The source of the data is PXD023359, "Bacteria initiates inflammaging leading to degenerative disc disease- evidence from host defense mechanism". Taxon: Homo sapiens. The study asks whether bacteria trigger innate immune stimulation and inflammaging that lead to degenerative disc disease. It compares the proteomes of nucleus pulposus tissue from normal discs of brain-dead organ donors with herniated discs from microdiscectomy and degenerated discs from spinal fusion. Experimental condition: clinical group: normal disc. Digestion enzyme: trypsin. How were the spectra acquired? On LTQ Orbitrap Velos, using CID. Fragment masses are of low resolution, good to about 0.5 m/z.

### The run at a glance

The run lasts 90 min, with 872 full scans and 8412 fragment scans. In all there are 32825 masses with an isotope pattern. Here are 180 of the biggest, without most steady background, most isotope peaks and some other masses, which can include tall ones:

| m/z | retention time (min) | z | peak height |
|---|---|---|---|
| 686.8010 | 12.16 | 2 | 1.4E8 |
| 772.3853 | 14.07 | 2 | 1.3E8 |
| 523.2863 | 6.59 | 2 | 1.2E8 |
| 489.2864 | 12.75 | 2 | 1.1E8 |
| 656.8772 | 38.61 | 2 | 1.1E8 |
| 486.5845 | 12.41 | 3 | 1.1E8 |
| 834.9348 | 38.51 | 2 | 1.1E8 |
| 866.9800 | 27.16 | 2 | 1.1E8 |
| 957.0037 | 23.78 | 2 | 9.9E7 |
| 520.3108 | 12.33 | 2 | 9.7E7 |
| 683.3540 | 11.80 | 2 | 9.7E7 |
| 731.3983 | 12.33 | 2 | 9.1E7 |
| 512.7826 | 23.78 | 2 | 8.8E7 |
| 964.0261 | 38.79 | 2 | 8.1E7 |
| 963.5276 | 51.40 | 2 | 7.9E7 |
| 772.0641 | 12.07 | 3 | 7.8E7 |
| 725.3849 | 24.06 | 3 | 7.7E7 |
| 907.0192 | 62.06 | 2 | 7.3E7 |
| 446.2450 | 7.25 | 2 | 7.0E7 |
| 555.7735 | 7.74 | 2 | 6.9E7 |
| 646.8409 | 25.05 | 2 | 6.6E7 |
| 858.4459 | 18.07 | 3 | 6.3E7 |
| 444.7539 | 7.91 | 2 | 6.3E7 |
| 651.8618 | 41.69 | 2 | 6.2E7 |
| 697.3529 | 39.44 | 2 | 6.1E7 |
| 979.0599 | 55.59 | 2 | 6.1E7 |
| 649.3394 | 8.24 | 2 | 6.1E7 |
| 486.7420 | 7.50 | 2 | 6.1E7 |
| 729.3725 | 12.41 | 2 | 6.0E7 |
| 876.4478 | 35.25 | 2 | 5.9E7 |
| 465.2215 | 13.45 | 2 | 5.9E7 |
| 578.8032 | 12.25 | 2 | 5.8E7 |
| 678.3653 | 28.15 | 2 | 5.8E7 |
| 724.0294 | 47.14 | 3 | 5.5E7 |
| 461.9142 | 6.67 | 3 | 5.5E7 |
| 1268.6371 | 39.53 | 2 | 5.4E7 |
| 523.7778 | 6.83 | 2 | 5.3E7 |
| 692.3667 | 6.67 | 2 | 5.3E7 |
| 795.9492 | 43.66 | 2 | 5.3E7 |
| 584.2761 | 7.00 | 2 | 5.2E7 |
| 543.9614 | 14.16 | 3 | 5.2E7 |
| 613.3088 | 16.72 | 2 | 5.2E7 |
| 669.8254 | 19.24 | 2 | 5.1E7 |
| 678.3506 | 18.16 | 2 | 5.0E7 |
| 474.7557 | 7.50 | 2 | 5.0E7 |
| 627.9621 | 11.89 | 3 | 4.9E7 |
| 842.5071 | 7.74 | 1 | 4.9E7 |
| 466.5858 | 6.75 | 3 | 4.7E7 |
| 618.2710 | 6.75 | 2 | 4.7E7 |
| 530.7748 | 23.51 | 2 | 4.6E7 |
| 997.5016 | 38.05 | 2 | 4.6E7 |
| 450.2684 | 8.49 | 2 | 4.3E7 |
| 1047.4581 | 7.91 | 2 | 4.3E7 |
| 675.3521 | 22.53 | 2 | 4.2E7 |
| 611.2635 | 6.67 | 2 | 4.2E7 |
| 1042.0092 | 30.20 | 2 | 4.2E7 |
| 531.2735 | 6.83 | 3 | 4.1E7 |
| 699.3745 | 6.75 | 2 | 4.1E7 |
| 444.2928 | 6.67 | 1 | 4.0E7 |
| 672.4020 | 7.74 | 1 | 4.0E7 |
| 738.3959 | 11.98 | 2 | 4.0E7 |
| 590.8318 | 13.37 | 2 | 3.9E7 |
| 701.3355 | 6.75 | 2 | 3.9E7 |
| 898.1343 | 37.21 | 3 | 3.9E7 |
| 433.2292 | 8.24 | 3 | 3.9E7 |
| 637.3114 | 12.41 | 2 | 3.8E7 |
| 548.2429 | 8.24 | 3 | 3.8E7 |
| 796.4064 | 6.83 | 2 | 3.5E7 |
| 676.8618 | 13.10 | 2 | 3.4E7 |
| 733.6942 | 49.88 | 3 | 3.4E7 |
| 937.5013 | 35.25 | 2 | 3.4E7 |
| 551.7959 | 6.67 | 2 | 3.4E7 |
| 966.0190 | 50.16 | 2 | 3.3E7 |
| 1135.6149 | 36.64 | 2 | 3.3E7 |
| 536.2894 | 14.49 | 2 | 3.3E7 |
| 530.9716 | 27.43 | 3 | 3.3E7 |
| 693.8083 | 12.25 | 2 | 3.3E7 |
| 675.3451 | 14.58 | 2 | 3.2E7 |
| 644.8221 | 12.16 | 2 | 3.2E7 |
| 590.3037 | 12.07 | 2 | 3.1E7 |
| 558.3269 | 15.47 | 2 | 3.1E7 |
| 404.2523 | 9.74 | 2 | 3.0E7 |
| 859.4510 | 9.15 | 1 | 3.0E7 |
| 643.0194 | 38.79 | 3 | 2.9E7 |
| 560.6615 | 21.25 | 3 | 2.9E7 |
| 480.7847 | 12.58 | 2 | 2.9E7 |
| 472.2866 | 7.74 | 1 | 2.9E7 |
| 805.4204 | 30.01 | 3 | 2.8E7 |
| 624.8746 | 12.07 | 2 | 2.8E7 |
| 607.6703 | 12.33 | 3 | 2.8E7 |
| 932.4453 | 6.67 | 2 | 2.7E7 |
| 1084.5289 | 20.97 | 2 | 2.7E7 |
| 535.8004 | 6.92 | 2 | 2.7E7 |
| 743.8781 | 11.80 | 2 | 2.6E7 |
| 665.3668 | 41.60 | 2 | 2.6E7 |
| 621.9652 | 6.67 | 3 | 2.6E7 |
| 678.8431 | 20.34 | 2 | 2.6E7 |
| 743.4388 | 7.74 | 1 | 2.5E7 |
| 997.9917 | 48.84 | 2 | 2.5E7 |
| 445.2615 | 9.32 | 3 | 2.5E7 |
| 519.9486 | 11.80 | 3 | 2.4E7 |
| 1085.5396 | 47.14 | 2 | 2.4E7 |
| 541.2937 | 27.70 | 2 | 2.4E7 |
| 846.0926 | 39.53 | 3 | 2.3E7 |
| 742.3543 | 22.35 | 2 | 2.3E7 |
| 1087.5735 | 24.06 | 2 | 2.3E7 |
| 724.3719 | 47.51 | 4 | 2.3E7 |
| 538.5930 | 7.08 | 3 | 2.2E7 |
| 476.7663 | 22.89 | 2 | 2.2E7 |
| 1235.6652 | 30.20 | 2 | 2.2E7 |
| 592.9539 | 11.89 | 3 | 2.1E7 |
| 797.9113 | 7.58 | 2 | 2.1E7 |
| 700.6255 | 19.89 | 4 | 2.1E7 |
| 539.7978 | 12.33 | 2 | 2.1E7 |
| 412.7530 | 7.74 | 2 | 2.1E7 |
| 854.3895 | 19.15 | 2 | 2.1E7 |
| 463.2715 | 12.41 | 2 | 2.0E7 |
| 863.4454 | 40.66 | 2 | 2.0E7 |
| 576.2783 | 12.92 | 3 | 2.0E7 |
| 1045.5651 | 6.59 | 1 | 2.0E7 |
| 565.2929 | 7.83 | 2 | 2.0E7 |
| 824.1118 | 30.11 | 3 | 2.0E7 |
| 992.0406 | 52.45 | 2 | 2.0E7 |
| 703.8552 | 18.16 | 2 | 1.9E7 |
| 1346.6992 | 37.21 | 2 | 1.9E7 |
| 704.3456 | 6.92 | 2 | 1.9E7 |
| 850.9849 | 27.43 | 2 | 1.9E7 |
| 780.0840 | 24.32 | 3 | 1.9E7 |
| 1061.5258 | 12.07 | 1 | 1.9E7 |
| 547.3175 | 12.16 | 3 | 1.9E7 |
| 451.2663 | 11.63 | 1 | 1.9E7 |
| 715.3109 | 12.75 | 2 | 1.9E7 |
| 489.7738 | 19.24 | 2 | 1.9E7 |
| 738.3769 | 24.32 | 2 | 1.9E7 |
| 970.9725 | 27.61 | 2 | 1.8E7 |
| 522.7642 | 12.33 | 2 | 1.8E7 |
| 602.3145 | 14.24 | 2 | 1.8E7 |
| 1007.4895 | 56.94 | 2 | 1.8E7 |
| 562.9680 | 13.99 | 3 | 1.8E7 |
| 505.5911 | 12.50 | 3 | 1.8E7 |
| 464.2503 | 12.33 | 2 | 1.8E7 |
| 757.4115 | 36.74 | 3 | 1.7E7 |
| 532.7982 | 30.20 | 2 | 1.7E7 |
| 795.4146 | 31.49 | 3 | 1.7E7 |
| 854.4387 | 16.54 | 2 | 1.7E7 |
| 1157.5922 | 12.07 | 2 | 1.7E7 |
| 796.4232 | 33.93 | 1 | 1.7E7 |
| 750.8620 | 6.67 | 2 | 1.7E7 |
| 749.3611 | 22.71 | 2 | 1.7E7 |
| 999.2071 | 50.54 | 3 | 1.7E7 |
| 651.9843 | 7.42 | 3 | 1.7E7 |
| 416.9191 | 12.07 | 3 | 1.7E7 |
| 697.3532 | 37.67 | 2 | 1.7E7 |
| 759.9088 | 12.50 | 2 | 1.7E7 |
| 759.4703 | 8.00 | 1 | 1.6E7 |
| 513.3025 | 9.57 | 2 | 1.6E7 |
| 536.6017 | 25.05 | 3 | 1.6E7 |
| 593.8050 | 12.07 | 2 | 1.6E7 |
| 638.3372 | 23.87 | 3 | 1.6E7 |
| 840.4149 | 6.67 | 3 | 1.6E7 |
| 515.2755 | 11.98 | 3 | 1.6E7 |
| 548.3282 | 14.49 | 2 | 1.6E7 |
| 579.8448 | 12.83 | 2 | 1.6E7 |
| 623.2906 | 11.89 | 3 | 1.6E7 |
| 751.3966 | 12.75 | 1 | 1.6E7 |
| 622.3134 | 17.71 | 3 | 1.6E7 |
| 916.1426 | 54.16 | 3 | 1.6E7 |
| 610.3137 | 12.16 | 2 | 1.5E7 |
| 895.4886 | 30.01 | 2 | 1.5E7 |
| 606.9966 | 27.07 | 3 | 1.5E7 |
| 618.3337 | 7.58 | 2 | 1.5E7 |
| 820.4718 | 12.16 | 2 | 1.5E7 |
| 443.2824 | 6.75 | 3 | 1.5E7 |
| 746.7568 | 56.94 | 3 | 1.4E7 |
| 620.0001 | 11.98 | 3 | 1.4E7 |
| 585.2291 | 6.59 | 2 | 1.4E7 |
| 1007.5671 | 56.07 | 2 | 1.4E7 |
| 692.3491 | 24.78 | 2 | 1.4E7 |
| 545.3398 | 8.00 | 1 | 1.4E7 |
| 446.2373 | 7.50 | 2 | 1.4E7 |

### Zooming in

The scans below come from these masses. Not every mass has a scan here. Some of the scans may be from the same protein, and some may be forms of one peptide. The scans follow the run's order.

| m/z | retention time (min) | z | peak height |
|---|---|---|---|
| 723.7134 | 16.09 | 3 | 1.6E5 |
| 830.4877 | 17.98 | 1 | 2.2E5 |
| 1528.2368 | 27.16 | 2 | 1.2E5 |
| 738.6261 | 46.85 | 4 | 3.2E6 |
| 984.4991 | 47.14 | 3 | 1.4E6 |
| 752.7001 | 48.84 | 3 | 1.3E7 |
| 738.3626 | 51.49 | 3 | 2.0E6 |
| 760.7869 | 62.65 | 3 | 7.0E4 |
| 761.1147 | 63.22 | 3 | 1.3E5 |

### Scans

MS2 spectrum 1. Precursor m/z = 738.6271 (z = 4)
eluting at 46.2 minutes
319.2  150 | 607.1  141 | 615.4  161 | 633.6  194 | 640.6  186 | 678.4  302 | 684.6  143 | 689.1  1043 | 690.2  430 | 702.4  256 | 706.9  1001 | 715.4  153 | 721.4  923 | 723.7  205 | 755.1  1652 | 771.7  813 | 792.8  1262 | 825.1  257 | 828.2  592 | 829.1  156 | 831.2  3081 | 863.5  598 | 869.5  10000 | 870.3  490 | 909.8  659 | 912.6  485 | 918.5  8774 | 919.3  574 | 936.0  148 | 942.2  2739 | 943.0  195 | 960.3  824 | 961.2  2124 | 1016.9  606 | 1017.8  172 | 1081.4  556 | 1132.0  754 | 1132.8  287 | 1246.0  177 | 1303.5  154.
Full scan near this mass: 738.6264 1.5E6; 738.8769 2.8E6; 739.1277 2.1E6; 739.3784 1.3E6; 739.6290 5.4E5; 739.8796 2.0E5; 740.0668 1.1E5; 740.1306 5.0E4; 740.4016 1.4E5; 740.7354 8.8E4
Putative peptide: AGAFDDLTELTYLYLDH[Carbamidomethyl]NKVTELPR
Chance of being right: 0.55
Other possibilities: AGAFDDLTELTYLYLD[Carbamidomethyl]HNKVTELPR, 0.10
These differ only in where the modification sits.
Source protein: Chondroadherin (CHAD, O15335), if the peptide is right
Peak labels, taking the likeliest candidate: 678.4 is y16+++ | 721.4 is y17+++ | 755.1 is y18+++ | 771.7 is y12++ | 792.8 is y19+++ | 828.2 is y13++ | 831.2 is y20+++ | 869.5 is y21+++ | 909.8 is y14++ | 918.5 is y22+++ | 942.2 is y23+++ | 960.3 is y15++ | 961.2 is y24+++ | 1016.9 is y16++ | 1081.4 is y17++ | 1132.0 is y18++

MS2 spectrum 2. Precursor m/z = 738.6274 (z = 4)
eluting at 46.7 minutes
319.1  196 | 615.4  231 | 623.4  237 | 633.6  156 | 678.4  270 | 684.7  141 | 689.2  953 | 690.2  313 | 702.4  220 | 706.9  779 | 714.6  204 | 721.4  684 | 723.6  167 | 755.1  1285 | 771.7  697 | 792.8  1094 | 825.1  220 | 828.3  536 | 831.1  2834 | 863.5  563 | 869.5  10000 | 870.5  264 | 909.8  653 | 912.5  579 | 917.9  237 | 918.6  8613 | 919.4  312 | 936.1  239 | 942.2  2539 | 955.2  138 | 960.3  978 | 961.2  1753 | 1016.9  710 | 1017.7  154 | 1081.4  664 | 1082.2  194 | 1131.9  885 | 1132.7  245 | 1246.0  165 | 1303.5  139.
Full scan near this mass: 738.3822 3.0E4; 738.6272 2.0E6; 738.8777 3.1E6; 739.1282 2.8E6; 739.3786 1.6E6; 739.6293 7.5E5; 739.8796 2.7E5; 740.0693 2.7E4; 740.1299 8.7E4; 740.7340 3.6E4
Putative peptide: AGAFDDLTELTYLYLDH[Carbamidomethyl]NKVTELPR
Chance of being right: 0.60
Other possibilities: AGAFDDLTELTYLYLD[Carbamidomethyl]HNKVTELPR, 0.10
These differ only in where the modification sits.
Source protein: Chondroadherin (CHAD, O15335), if the peptide is right
Peak labels, taking the likeliest candidate: 615.4 is y5 | 678.4 is y16+++ | 714.6 is y6 | 721.4 is y17+++ | 755.1 is y18+++ | 771.7 is y12++ | 792.8 is y19+++ | 828.3 is y13++ | 831.1 is y20+++ | 869.5 is y21+++ | 909.8 is y14++ | 918.6 is y22+++ | 942.2 is y23+++ | 960.3 is y15++ | 961.2 is y24+++ | 1016.9 is y16++ | 1081.4 is y17++ | 1131.9 is y18++ | 1132.7 is y9-H2O

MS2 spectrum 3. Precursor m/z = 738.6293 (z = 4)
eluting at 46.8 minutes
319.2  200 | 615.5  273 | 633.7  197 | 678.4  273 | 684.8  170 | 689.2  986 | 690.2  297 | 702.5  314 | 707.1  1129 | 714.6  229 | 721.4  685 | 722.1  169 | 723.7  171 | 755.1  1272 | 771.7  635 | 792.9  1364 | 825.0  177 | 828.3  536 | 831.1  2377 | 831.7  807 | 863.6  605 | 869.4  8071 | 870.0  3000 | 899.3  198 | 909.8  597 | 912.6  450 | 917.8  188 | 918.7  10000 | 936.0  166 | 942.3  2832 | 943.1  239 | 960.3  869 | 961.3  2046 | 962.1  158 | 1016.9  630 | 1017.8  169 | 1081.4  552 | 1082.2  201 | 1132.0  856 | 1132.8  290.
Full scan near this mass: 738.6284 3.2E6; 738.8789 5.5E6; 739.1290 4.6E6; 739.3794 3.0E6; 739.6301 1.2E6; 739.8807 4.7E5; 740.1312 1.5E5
Putative peptide: AGAFDDLTELTYLYLDH[Carbamidomethyl]NKVTELPR
Chance of being right: 0.55
Other possibilities: AGAFDDLTELTYLYLD[Carbamidomethyl]HNKVTELPR, 0.10; AGAFDDLTELTYLYLDHNK[Carbamidomethyl]VTELPR, 0.05
These differ only in where the modification sits.
Source protein: Chondroadherin (CHAD, O15335), if the peptide is right
Peak labels, taking the likeliest candidate: 319.2 is a4 | 615.5 is y5 | 714.6 is y6 | 721.4 is y17+++ | 755.1 is y18+++ | 771.7 is y12++ | 792.9 is y19+++ | 828.3 is y13++ | 831.1 is y20+++ | 869.4 is y21+++ | 909.8 is y14++ | 942.3 is y23+++ | 960.3 is y15++ | 961.3 is y24+++ | 1016.9 is y16++ | 1081.4 is y17++ | 1132.0 is y18++

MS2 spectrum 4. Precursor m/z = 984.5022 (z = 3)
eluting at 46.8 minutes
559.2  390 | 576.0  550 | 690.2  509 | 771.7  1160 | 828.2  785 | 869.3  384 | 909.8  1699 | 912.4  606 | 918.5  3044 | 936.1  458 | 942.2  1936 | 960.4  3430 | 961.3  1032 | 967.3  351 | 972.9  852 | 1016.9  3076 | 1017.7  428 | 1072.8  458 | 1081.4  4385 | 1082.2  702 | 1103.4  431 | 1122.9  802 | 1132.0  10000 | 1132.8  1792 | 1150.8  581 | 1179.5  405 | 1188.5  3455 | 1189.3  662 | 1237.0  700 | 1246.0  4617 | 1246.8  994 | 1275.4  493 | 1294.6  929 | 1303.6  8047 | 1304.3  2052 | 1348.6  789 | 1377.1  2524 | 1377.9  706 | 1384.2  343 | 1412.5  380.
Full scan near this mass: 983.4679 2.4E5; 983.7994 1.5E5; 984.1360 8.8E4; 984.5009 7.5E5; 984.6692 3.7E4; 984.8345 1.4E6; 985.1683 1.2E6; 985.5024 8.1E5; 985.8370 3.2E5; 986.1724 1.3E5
Putative peptide: AGAFDDLTELTYLYLDH[Carbamidomethyl]NKVTELPR
Chance of being right: 0.55
Other possibilities: AGAFDDLTELTYLYLDHNKVTE[Carbamidomethyl]LPR, 0.05
These differ only in where the modification sits.
Source protein: Chondroadherin (CHAD, O15335), if the peptide is right
Peak labels, taking the likeliest candidate: 559.2 is b6-H2O | 576.0 is y9++ | 771.7 is y12++ | 828.2 is y13++ | 869.3 is y21+++ | 909.8 is y14++ | 918.5 is y22+++ | 942.2 is y23+++ | 960.4 is y15++ | 1016.9 is y16++ | 1081.4 is y17++ | 1122.9 is y18-H2O++ or y18-NH3++ | 1132.0 is y18++ | 1150.8 is y9 | 1188.5 is y19++ | 1246.0 is y20++ | 1294.6 is y21-H2O++ or y21-NH3++ | 1303.6 is y21++ | 1377.1 is y22++ | 1412.5 is y23++

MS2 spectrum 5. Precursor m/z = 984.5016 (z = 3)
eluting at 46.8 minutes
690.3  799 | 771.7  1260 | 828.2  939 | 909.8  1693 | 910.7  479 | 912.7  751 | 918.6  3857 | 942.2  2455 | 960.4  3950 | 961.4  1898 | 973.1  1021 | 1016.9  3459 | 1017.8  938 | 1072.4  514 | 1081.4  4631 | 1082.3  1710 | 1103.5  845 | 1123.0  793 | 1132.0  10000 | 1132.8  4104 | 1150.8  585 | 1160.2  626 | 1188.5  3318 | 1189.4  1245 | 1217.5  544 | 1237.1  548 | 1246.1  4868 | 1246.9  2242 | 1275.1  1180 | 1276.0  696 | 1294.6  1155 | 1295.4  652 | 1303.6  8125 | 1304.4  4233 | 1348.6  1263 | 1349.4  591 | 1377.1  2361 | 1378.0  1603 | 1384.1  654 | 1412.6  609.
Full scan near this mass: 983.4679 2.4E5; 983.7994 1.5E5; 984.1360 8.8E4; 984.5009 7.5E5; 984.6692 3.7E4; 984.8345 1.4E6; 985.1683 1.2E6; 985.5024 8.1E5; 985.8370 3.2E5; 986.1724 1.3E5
Putative peptide: AGAFDDLTELTYLYLDH[Carbamidomethyl]NKVTELPR
Chance of being right: 0.55
Other possibilities: AGAFDDLTELTYLYLD[Carbamidomethyl]HNKVTELPR, 0.05
These differ only in where the modification sits.
Source protein: Chondroadherin (CHAD, O15335), if the peptide is right
Peak labels, taking the likeliest candidate: 690.3 is b7 | 771.7 is y12++ | 828.2 is y13++ | 909.8 is y14++ | 918.6 is y22+++ | 942.2 is y23+++ | 960.4 is y15++ | 1016.9 is y16++ | 1081.4 is y17++ | 1132.0 is y18++ | 1150.8 is y9 | 1160.2 is b20-H2O++ | 1188.5 is y19++ | 1246.1 is y20++ | 1275.1 is b22-H2O++ | 1303.6 is y21++ | 1377.1 is y22++ | 1412.6 is y23++

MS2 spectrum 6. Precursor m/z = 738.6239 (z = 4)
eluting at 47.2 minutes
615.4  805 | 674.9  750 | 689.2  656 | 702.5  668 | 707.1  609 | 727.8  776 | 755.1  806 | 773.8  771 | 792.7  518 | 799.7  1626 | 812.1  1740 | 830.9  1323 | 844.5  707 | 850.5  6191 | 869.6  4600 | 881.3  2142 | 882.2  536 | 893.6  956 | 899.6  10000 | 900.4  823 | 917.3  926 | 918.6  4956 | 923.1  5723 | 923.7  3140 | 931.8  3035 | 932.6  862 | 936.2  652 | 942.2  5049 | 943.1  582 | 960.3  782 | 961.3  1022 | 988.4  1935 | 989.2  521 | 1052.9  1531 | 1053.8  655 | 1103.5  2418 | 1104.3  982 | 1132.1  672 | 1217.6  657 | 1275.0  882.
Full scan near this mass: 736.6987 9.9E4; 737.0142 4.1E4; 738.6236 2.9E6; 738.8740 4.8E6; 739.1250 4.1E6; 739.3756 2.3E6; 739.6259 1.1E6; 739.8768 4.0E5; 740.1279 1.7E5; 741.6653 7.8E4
Putative peptide: [Carbamidomethyl]-AGAFDDLTELTYLYLDHNKVTELPR
Chance of being right: 0.35
Other possibilities: AGAFD[Carbamidomethyl]DLTELTYLYLDHNKVTELPR, 0.15; AGAFDD[Carbamidomethyl]LTELTYLYLDHNKVTELPR, 0.15
These differ only in where the modification sits.
Source protein: Chondroadherin (CHAD, O15335), if the peptide is right
Peak labels, taking the likeliest candidate: 615.4 is y5 | 799.7 is y13++ | 812.1 is y20+++ | 850.5 is y21+++ | 881.3 is y14++ | 899.6 is y22+++ | 923.1 is y23+++ | 931.8 is y15++ | 942.2 is y24+++ | 988.4 is y16++ | 1052.9 is y17++ | 1103.5 is y18++ | 1275.0 is y21++ or b22-H2O++

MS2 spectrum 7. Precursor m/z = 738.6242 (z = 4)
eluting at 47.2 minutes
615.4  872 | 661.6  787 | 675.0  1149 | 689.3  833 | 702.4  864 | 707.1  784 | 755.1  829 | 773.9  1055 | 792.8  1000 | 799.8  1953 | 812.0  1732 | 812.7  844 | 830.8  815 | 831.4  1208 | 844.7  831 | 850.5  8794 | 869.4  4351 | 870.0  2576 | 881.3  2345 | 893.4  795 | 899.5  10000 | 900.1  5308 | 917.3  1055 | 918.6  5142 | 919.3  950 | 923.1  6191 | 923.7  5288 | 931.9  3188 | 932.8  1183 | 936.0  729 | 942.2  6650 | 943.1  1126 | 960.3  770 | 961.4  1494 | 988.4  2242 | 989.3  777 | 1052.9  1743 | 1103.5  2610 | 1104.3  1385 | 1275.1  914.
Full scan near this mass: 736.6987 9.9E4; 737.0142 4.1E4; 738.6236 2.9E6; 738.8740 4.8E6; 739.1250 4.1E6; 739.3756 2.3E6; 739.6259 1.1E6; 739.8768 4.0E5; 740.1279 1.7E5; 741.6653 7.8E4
Putative peptide: [Carbamidomethyl]-AGAFDDLTELTYLYLDHNKVTELPR
Chance of being right: 0.25
Other possibilities: AGAFD[Carbamidomethyl]DLTELTYLYLDHNKVTELPR, 0.10; AGAFDD[Carbamidomethyl]LTELTYLYLDHNKVTELPR, 0.10
These differ only in where the modification sits.
Source protein: Chondroadherin (CHAD, O15335), if the peptide is right
Peak labels, taking the likeliest candidate: 615.4 is y5 | 661.6 is y11++ | 702.4 is y17+++ | 799.8 is y13++ | 812.0 is y20+++ | 881.3 is y14++ | 899.5 is y22+++ | 923.1 is y23+++ | 931.9 is y15++ | 942.2 is y24+++ | 960.3 is b9-NH3 | 988.4 is y16++ | 1052.9 is y17++ | 1103.5 is y18++ | 1275.1 is y21++ or b22-H2O++

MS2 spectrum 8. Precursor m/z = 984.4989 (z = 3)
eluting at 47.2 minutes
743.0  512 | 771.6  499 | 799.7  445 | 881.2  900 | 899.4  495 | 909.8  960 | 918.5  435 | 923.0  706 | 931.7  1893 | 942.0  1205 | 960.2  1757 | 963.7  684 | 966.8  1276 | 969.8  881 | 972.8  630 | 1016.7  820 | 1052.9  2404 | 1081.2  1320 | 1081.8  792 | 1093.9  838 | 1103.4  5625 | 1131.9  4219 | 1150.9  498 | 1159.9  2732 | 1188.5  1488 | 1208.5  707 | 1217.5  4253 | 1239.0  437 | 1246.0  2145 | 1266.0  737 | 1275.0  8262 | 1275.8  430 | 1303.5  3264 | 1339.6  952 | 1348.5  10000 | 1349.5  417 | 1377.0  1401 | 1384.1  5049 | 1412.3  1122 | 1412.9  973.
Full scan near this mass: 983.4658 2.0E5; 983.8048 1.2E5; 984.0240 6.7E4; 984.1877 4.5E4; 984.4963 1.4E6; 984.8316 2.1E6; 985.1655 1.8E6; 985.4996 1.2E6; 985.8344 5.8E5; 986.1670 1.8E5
Putative peptide: unknown

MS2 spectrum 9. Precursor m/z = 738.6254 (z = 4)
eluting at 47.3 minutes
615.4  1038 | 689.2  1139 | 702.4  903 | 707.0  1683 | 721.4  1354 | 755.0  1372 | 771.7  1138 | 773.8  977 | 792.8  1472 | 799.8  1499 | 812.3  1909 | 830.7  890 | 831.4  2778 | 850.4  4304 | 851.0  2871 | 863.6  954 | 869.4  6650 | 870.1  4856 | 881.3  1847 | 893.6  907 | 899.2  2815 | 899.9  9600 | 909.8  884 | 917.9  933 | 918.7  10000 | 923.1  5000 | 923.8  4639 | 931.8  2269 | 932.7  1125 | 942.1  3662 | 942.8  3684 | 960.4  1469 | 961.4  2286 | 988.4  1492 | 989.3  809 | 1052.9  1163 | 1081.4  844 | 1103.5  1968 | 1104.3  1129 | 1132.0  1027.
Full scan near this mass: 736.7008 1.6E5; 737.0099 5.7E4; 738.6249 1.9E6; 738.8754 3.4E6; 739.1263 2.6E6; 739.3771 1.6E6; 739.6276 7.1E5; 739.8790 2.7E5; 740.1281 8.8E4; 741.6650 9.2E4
Putative peptide: not identified

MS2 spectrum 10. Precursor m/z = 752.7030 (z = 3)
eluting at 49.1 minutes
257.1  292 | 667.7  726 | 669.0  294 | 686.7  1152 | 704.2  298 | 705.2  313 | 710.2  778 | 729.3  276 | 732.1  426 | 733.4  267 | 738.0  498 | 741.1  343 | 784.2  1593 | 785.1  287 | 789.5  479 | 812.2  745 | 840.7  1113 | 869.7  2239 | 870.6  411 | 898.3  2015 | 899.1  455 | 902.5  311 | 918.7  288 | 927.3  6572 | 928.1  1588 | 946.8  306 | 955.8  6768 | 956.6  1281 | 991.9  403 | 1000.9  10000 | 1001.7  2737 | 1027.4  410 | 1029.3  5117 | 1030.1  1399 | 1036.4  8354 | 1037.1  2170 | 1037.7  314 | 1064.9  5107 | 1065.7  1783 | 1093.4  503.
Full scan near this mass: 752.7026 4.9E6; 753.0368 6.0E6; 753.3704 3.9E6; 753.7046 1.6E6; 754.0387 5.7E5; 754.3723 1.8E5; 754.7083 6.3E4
Putative peptide: none found

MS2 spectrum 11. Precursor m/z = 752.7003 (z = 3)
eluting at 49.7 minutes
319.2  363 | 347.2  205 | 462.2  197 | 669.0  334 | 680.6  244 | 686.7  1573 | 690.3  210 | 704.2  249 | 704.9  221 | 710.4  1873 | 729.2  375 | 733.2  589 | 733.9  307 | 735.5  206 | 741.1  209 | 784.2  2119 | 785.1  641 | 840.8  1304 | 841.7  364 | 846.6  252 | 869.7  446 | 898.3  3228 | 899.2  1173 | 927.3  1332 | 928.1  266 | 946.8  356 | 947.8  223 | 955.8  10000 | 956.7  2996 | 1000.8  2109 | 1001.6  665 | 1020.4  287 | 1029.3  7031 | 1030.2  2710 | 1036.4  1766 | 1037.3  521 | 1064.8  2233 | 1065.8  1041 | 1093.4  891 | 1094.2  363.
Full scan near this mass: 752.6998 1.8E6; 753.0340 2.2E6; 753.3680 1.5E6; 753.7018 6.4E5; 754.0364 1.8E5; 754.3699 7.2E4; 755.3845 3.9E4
Putative peptide: AGAFDDLTELTYLYLDH[Carbamidomethyl]NK
Chance of being right: 0.55
Other possibilities: AGAFDDLTELTYLYLD[Carbamidomethyl]HNK, 0.10; AGAFDDLTE[Carbamidomethyl]LTYLYLDHNK, 0.05
These differ only in where the modification sits.
Source protein: Chondroadherin (CHAD, O15335), if the peptide is right
Peak labels, taking the likeliest candidate: 319.2 is a4 | 347.2 is b4 | 462.2 is b5 | 669.0 is y10++ | 686.7 is y16+++ | 690.3 is b7 | 710.4 is y17+++ | 729.2 is y18+++ | 733.2 is y11++ | 784.2 is y12++ | 840.8 is y13++ | 898.3 is y14++ | 955.8 is y15++ | 1029.3 is y16++ | 1064.8 is y17++ | 1093.4 is y18++

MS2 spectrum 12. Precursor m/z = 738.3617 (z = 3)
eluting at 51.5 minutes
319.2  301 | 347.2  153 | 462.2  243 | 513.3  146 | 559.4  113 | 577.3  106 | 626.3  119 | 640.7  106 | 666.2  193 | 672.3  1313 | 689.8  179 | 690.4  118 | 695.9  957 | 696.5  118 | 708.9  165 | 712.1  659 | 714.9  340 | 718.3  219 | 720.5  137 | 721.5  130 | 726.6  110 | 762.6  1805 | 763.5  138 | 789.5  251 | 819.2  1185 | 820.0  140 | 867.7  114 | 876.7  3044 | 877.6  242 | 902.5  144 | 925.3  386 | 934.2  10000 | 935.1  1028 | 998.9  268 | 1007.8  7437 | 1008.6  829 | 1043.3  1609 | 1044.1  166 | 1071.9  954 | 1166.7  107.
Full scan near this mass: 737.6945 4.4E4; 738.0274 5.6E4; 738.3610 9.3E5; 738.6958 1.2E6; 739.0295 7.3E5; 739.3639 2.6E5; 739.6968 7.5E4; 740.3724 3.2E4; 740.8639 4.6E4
Putative peptide: AGAFDDLTE[Methyl]LTYLYLDHNK
Chance of being right: 0.75
Other possibilities: none
Source protein: Chondroadherin (CHAD, O15335), if the peptide is right
Peak labels: 319.2 is a4 | 462.2 is b5 | 672.3 is b7-H2O or y16+++ | 695.9 is y17+++ | 712.1 is y11++ | 714.9 is y18+++ | 762.6 is y12++ | 789.5 is y6 | 819.2 is y13++ | 876.7 is y14++ | 934.2 is y15++ | 1007.8 is y16++ | 1043.3 is y17++ | 1071.9 is y18++

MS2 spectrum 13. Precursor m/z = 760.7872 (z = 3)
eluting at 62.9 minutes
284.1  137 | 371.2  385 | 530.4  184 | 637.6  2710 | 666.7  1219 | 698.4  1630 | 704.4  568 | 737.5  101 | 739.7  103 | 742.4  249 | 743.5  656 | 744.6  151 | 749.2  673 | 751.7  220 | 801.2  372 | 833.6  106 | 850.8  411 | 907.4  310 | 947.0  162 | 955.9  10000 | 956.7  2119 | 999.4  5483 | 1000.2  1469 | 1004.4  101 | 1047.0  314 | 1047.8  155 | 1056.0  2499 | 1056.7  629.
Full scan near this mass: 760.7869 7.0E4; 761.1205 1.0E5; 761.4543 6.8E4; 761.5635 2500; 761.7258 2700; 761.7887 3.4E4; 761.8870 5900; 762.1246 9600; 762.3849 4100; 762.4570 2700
Putative peptide: GLLSPLVNLFILQLNN[Deamidated]NKIR
Chance of being right: 0.40
Other possibilities: GLLSPLVNLFILQLN[Deamidated]NNKIR, 0.30; GLLSPLVNLFILQ[Deamidated]LNNNKIR, 0.10; GLLSPLVNLFILQLNNN[Deamidated]KIR, 0.05
These differ only in where the modification sits.
Source protein: Chondroadherin (CHAD, O15335)
Peak labels, taking the likeliest candidate: 284.1 is b3 | 371.2 is b4 | 637.6 is y16+++ | 666.7 is y17+++ | 698.4 is y18-H2O+++ or y18-NH3+++ | 742.4 is y6-NH3 | 801.2 is y13++ | 850.8 is y14++ | 955.9 is y16++ | 999.4 is y17++ | 1056.0 is y18++

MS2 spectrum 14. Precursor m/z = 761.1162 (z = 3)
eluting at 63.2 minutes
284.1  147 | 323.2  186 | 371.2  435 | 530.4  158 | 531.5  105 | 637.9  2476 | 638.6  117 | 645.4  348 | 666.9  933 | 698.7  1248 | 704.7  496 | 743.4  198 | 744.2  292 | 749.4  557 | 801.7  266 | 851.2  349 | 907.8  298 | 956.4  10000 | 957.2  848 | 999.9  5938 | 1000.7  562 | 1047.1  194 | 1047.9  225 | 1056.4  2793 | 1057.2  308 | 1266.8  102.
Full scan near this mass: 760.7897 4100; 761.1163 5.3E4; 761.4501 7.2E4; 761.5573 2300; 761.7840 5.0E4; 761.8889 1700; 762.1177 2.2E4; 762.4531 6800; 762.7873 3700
Putative peptide: GLLSPLVN[Deamidated]LFILQLNN[Deamidated]NKIR
Chance of being right: 0.25
Other possibilities: GLLSPLVNLFILQLN[Deamidated]N[Deamidated]NKIR, 0.25; GLLSPLVN[Deamidated]LFILQLNNN[Deamidated]KIR, 0.15; GLLSPLVNLFILQLN[Deamidated]NN[Deamidated]KIR, 0.15
These differ only in where the modification sits.
Source protein: Chondroadherin (CHAD, O15335)
Peak labels, taking the likeliest candidate: 371.2 is b4 | 530.4 is y4 | 637.9 is y16+++ | 645.4 is y5 | 666.9 is y17+++ | 698.7 is y18-H2O+++ | 704.7 is y18+++ | 744.2 is y12++ | 801.7 is y13++ | 851.2 is y14++ | 907.8 is y15++ | 956.4 is y16++ | 999.9 is y17++ | 1056.4 is y18++

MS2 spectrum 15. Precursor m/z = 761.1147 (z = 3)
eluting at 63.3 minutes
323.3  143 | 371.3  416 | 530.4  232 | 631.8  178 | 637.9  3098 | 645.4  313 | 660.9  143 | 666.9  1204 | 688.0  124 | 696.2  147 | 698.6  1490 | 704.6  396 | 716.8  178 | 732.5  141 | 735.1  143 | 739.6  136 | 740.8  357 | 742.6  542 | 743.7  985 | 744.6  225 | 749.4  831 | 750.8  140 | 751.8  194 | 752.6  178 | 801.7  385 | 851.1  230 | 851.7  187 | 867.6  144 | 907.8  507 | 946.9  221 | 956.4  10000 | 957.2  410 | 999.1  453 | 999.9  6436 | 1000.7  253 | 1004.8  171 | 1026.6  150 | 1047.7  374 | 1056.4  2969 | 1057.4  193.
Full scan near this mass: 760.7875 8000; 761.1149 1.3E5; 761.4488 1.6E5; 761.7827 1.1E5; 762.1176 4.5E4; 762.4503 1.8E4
Putative peptide: GLLSPLVNLFILQLN[Deamidated]N[Deamidated]NKIR
Chance of being right: 0.30
Other possibilities: GLLSPLVN[Deamidated]LFILQLNN[Deamidated]NKIR, 0.20; GLLSPLVNLFILQ[Deamidated]LNN[Deamidated]NKIR, 0.10; GLLSPLVNLFILQLN[Deamidated]NN[Deamidated]KIR, 0.10
These differ only in where the modification sits.
Source protein: Chondroadherin (CHAD, O15335), if the peptide is right
Peak labels, taking the likeliest candidate: 371.3 is b4 | 530.4 is y4 | 637.9 is y16+++ | 645.4 is y5 | 666.9 is y17+++ | 698.6 is y18-H2O+++ | 704.6 is y18+++ | 801.7 is y13++ | 851.1 is y14++ | 956.4 is y16++ | 999.9 is y17++ | 1056.4 is y18++

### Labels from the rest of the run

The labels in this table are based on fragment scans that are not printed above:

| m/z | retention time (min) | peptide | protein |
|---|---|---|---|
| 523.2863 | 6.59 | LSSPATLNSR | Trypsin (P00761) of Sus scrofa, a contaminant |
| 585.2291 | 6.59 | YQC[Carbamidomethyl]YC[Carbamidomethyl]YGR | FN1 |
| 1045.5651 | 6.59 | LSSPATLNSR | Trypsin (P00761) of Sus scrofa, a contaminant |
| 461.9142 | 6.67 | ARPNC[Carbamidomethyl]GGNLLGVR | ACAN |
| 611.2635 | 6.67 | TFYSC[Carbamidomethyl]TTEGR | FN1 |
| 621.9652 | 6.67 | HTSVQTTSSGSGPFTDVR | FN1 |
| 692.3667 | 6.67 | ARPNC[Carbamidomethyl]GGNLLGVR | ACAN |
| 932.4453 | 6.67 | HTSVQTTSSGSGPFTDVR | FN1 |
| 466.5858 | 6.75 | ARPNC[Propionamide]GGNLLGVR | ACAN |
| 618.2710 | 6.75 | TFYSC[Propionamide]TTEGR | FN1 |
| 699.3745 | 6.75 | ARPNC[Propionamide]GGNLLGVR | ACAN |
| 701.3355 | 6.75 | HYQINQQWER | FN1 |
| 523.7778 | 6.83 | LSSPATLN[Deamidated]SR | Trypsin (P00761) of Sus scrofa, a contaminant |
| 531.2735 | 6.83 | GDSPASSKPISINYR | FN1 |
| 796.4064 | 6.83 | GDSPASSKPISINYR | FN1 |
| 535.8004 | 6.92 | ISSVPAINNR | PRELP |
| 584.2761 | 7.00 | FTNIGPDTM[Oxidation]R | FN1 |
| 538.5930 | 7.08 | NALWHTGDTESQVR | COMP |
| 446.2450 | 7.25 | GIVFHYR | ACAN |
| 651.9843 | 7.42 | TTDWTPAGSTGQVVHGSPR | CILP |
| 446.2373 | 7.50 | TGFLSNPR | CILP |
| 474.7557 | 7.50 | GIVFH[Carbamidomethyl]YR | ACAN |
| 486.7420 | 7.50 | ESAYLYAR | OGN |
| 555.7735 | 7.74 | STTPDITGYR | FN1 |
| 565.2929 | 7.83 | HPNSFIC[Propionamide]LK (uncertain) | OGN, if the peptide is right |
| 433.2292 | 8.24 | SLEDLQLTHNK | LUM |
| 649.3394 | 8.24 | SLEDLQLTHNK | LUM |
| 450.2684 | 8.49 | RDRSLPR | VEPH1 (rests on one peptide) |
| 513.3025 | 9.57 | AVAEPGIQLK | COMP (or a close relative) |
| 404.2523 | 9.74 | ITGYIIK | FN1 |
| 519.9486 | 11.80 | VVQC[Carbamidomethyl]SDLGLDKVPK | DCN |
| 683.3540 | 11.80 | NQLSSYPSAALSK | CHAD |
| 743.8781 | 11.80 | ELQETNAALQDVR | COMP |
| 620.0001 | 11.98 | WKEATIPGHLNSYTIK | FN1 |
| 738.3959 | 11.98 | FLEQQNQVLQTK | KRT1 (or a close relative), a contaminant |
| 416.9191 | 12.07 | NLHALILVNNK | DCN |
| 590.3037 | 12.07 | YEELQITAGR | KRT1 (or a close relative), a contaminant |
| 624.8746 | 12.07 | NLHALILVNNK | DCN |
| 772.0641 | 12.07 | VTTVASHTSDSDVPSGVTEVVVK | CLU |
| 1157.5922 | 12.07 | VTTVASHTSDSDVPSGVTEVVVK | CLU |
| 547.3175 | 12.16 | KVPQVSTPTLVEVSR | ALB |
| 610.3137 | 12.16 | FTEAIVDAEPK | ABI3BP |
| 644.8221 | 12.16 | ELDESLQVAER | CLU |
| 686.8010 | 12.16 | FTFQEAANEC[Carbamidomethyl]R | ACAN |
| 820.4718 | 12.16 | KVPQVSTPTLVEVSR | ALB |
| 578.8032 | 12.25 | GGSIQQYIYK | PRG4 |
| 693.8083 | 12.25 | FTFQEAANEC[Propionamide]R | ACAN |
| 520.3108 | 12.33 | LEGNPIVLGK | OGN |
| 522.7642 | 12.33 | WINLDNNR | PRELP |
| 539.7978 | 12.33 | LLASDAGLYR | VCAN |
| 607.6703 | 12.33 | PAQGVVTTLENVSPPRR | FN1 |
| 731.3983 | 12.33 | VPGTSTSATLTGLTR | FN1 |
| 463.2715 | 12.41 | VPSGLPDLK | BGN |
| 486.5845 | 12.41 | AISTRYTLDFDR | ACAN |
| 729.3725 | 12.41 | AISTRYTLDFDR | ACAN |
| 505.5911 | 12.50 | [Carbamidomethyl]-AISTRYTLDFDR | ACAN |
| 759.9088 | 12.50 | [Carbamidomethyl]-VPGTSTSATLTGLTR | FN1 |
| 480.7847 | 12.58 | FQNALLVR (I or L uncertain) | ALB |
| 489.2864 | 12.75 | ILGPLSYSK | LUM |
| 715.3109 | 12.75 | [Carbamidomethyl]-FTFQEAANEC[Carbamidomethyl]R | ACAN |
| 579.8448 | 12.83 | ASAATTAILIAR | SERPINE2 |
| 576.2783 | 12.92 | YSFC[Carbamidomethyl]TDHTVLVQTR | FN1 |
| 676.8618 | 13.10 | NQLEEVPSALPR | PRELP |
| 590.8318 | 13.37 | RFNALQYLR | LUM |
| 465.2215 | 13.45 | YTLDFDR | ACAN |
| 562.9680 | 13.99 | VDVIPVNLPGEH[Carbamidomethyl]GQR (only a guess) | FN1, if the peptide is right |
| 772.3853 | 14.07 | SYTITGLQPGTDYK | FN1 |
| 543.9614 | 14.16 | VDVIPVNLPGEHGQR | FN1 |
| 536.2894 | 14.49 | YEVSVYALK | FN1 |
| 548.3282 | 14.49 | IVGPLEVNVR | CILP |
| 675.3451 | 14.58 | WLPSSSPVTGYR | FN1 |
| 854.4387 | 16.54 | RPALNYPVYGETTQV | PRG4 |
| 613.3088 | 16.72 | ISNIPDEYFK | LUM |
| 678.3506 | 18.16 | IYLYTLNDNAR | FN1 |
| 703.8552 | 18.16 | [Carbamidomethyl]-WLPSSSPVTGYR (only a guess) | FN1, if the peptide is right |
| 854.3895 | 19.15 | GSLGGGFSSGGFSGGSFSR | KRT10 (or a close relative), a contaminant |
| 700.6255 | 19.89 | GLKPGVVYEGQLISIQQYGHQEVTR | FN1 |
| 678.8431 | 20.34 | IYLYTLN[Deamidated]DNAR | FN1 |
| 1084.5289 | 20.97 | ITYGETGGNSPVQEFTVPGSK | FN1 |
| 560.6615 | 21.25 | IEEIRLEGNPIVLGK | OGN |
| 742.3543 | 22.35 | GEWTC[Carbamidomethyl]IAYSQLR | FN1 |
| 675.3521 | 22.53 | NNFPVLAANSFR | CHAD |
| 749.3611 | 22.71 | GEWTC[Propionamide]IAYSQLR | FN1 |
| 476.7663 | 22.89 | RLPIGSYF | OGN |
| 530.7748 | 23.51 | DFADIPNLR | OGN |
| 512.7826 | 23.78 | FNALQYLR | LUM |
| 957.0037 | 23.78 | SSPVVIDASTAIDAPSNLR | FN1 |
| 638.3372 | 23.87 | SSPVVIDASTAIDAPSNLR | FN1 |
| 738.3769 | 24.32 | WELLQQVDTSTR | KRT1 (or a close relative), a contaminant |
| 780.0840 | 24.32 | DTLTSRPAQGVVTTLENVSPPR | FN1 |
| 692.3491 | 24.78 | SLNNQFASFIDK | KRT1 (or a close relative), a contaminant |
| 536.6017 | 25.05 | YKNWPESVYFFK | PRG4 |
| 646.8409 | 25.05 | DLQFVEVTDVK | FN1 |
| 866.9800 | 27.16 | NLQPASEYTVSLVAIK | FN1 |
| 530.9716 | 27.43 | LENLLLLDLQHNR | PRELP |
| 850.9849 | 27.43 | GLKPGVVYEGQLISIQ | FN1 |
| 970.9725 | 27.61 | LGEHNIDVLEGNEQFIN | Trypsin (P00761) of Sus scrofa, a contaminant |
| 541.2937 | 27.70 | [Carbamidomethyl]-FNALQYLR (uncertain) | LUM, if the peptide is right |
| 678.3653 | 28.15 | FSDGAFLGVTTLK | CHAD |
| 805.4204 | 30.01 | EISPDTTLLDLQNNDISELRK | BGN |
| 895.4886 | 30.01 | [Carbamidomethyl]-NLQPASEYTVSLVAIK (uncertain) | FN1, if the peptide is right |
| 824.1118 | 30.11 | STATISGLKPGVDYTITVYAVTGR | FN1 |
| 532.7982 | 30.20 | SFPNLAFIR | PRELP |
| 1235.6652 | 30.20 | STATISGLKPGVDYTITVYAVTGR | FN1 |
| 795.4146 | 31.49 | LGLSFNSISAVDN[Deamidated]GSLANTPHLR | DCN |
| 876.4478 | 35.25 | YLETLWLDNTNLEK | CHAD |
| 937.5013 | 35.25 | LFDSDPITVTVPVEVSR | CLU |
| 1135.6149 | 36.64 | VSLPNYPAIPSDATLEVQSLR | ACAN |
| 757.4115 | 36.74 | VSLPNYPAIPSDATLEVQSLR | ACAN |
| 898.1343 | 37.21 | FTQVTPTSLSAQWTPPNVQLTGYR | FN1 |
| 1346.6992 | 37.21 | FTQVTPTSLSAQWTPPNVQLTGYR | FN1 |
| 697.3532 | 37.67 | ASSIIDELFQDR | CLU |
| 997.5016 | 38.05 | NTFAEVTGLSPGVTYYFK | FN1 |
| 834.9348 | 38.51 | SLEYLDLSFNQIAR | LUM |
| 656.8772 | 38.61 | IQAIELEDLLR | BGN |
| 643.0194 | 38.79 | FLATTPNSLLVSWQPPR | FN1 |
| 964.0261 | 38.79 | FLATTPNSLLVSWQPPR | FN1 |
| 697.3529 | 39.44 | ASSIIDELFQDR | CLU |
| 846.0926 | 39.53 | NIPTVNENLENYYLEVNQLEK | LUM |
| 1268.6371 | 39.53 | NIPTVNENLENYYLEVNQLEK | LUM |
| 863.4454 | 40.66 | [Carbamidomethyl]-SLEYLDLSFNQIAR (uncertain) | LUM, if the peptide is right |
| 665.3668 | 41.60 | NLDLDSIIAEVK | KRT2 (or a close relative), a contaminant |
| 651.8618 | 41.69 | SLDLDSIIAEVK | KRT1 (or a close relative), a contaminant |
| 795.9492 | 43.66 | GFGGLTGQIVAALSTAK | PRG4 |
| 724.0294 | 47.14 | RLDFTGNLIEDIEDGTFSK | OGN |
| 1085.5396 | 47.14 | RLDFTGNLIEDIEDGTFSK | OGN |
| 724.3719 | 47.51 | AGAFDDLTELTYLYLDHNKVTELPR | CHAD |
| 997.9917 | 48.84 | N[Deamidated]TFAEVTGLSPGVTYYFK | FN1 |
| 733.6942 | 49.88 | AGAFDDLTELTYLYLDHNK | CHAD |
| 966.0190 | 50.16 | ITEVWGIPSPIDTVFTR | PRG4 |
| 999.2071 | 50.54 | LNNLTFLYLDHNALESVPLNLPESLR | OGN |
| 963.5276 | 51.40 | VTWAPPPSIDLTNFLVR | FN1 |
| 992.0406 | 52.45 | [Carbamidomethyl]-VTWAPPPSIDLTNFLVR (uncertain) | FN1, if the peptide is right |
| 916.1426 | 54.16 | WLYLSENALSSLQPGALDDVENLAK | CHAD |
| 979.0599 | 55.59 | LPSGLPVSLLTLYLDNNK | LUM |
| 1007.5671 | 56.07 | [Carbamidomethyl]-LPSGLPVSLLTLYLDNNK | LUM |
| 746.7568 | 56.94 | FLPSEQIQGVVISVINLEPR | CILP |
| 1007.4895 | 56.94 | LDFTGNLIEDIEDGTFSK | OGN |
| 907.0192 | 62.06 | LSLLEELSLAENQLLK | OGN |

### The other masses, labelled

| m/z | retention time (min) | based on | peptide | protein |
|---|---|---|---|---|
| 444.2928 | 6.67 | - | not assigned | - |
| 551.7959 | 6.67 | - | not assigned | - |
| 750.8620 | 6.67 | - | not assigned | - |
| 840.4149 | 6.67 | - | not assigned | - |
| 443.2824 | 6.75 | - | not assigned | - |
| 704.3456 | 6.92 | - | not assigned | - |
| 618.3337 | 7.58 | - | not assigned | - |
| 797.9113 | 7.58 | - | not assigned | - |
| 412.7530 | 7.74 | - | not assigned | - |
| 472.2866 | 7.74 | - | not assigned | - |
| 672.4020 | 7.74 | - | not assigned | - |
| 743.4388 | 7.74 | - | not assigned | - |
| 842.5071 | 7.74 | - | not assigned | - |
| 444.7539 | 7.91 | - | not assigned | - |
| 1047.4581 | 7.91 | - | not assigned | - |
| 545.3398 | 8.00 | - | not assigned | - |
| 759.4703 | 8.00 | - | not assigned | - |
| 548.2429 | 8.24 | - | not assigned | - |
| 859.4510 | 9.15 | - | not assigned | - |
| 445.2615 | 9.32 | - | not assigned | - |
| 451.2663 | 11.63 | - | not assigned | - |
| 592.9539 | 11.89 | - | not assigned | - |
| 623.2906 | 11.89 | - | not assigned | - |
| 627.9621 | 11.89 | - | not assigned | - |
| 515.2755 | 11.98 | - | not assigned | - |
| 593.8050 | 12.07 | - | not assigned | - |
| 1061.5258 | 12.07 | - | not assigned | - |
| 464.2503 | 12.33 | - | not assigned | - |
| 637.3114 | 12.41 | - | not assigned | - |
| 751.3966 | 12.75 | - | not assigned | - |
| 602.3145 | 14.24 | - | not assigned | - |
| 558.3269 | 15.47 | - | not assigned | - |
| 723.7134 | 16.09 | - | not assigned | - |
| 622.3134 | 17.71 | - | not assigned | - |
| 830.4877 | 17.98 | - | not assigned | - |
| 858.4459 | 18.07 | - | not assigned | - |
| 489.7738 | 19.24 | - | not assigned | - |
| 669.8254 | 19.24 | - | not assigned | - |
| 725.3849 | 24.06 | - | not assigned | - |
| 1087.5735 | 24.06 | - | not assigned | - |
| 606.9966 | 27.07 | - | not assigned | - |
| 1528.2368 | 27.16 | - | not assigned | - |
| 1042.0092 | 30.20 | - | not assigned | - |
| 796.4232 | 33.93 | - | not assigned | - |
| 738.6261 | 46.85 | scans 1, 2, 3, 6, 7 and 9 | AGAFDDLTELTYLYLDH[Carbamidomethyl]NKVTELPR (uncertain) | CHAD, if the peptide is right |
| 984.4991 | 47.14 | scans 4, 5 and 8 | AGAFDDLTELTYLYLDH[Carbamidomethyl]NKVTELPR (uncertain) | CHAD, if the peptide is right |
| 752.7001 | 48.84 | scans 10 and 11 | AGAFDDLTELTYLYLDH[Carbamidomethyl]NK (uncertain) | CHAD, if the peptide is right |
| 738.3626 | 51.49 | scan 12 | AGAFDDLTE[Methyl]LTYLYLDHNK (uncertain) | CHAD, if the peptide is right |
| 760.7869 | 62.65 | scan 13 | GLLSPLVNLFILQLNN[Deamidated]NKIR (site uncertain) | CHAD |
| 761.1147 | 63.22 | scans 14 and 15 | GLLSPLVNLFILQLN[Deamidated]N[Deamidated]NKIR (only a guess) | CHAD, if the peptide is right |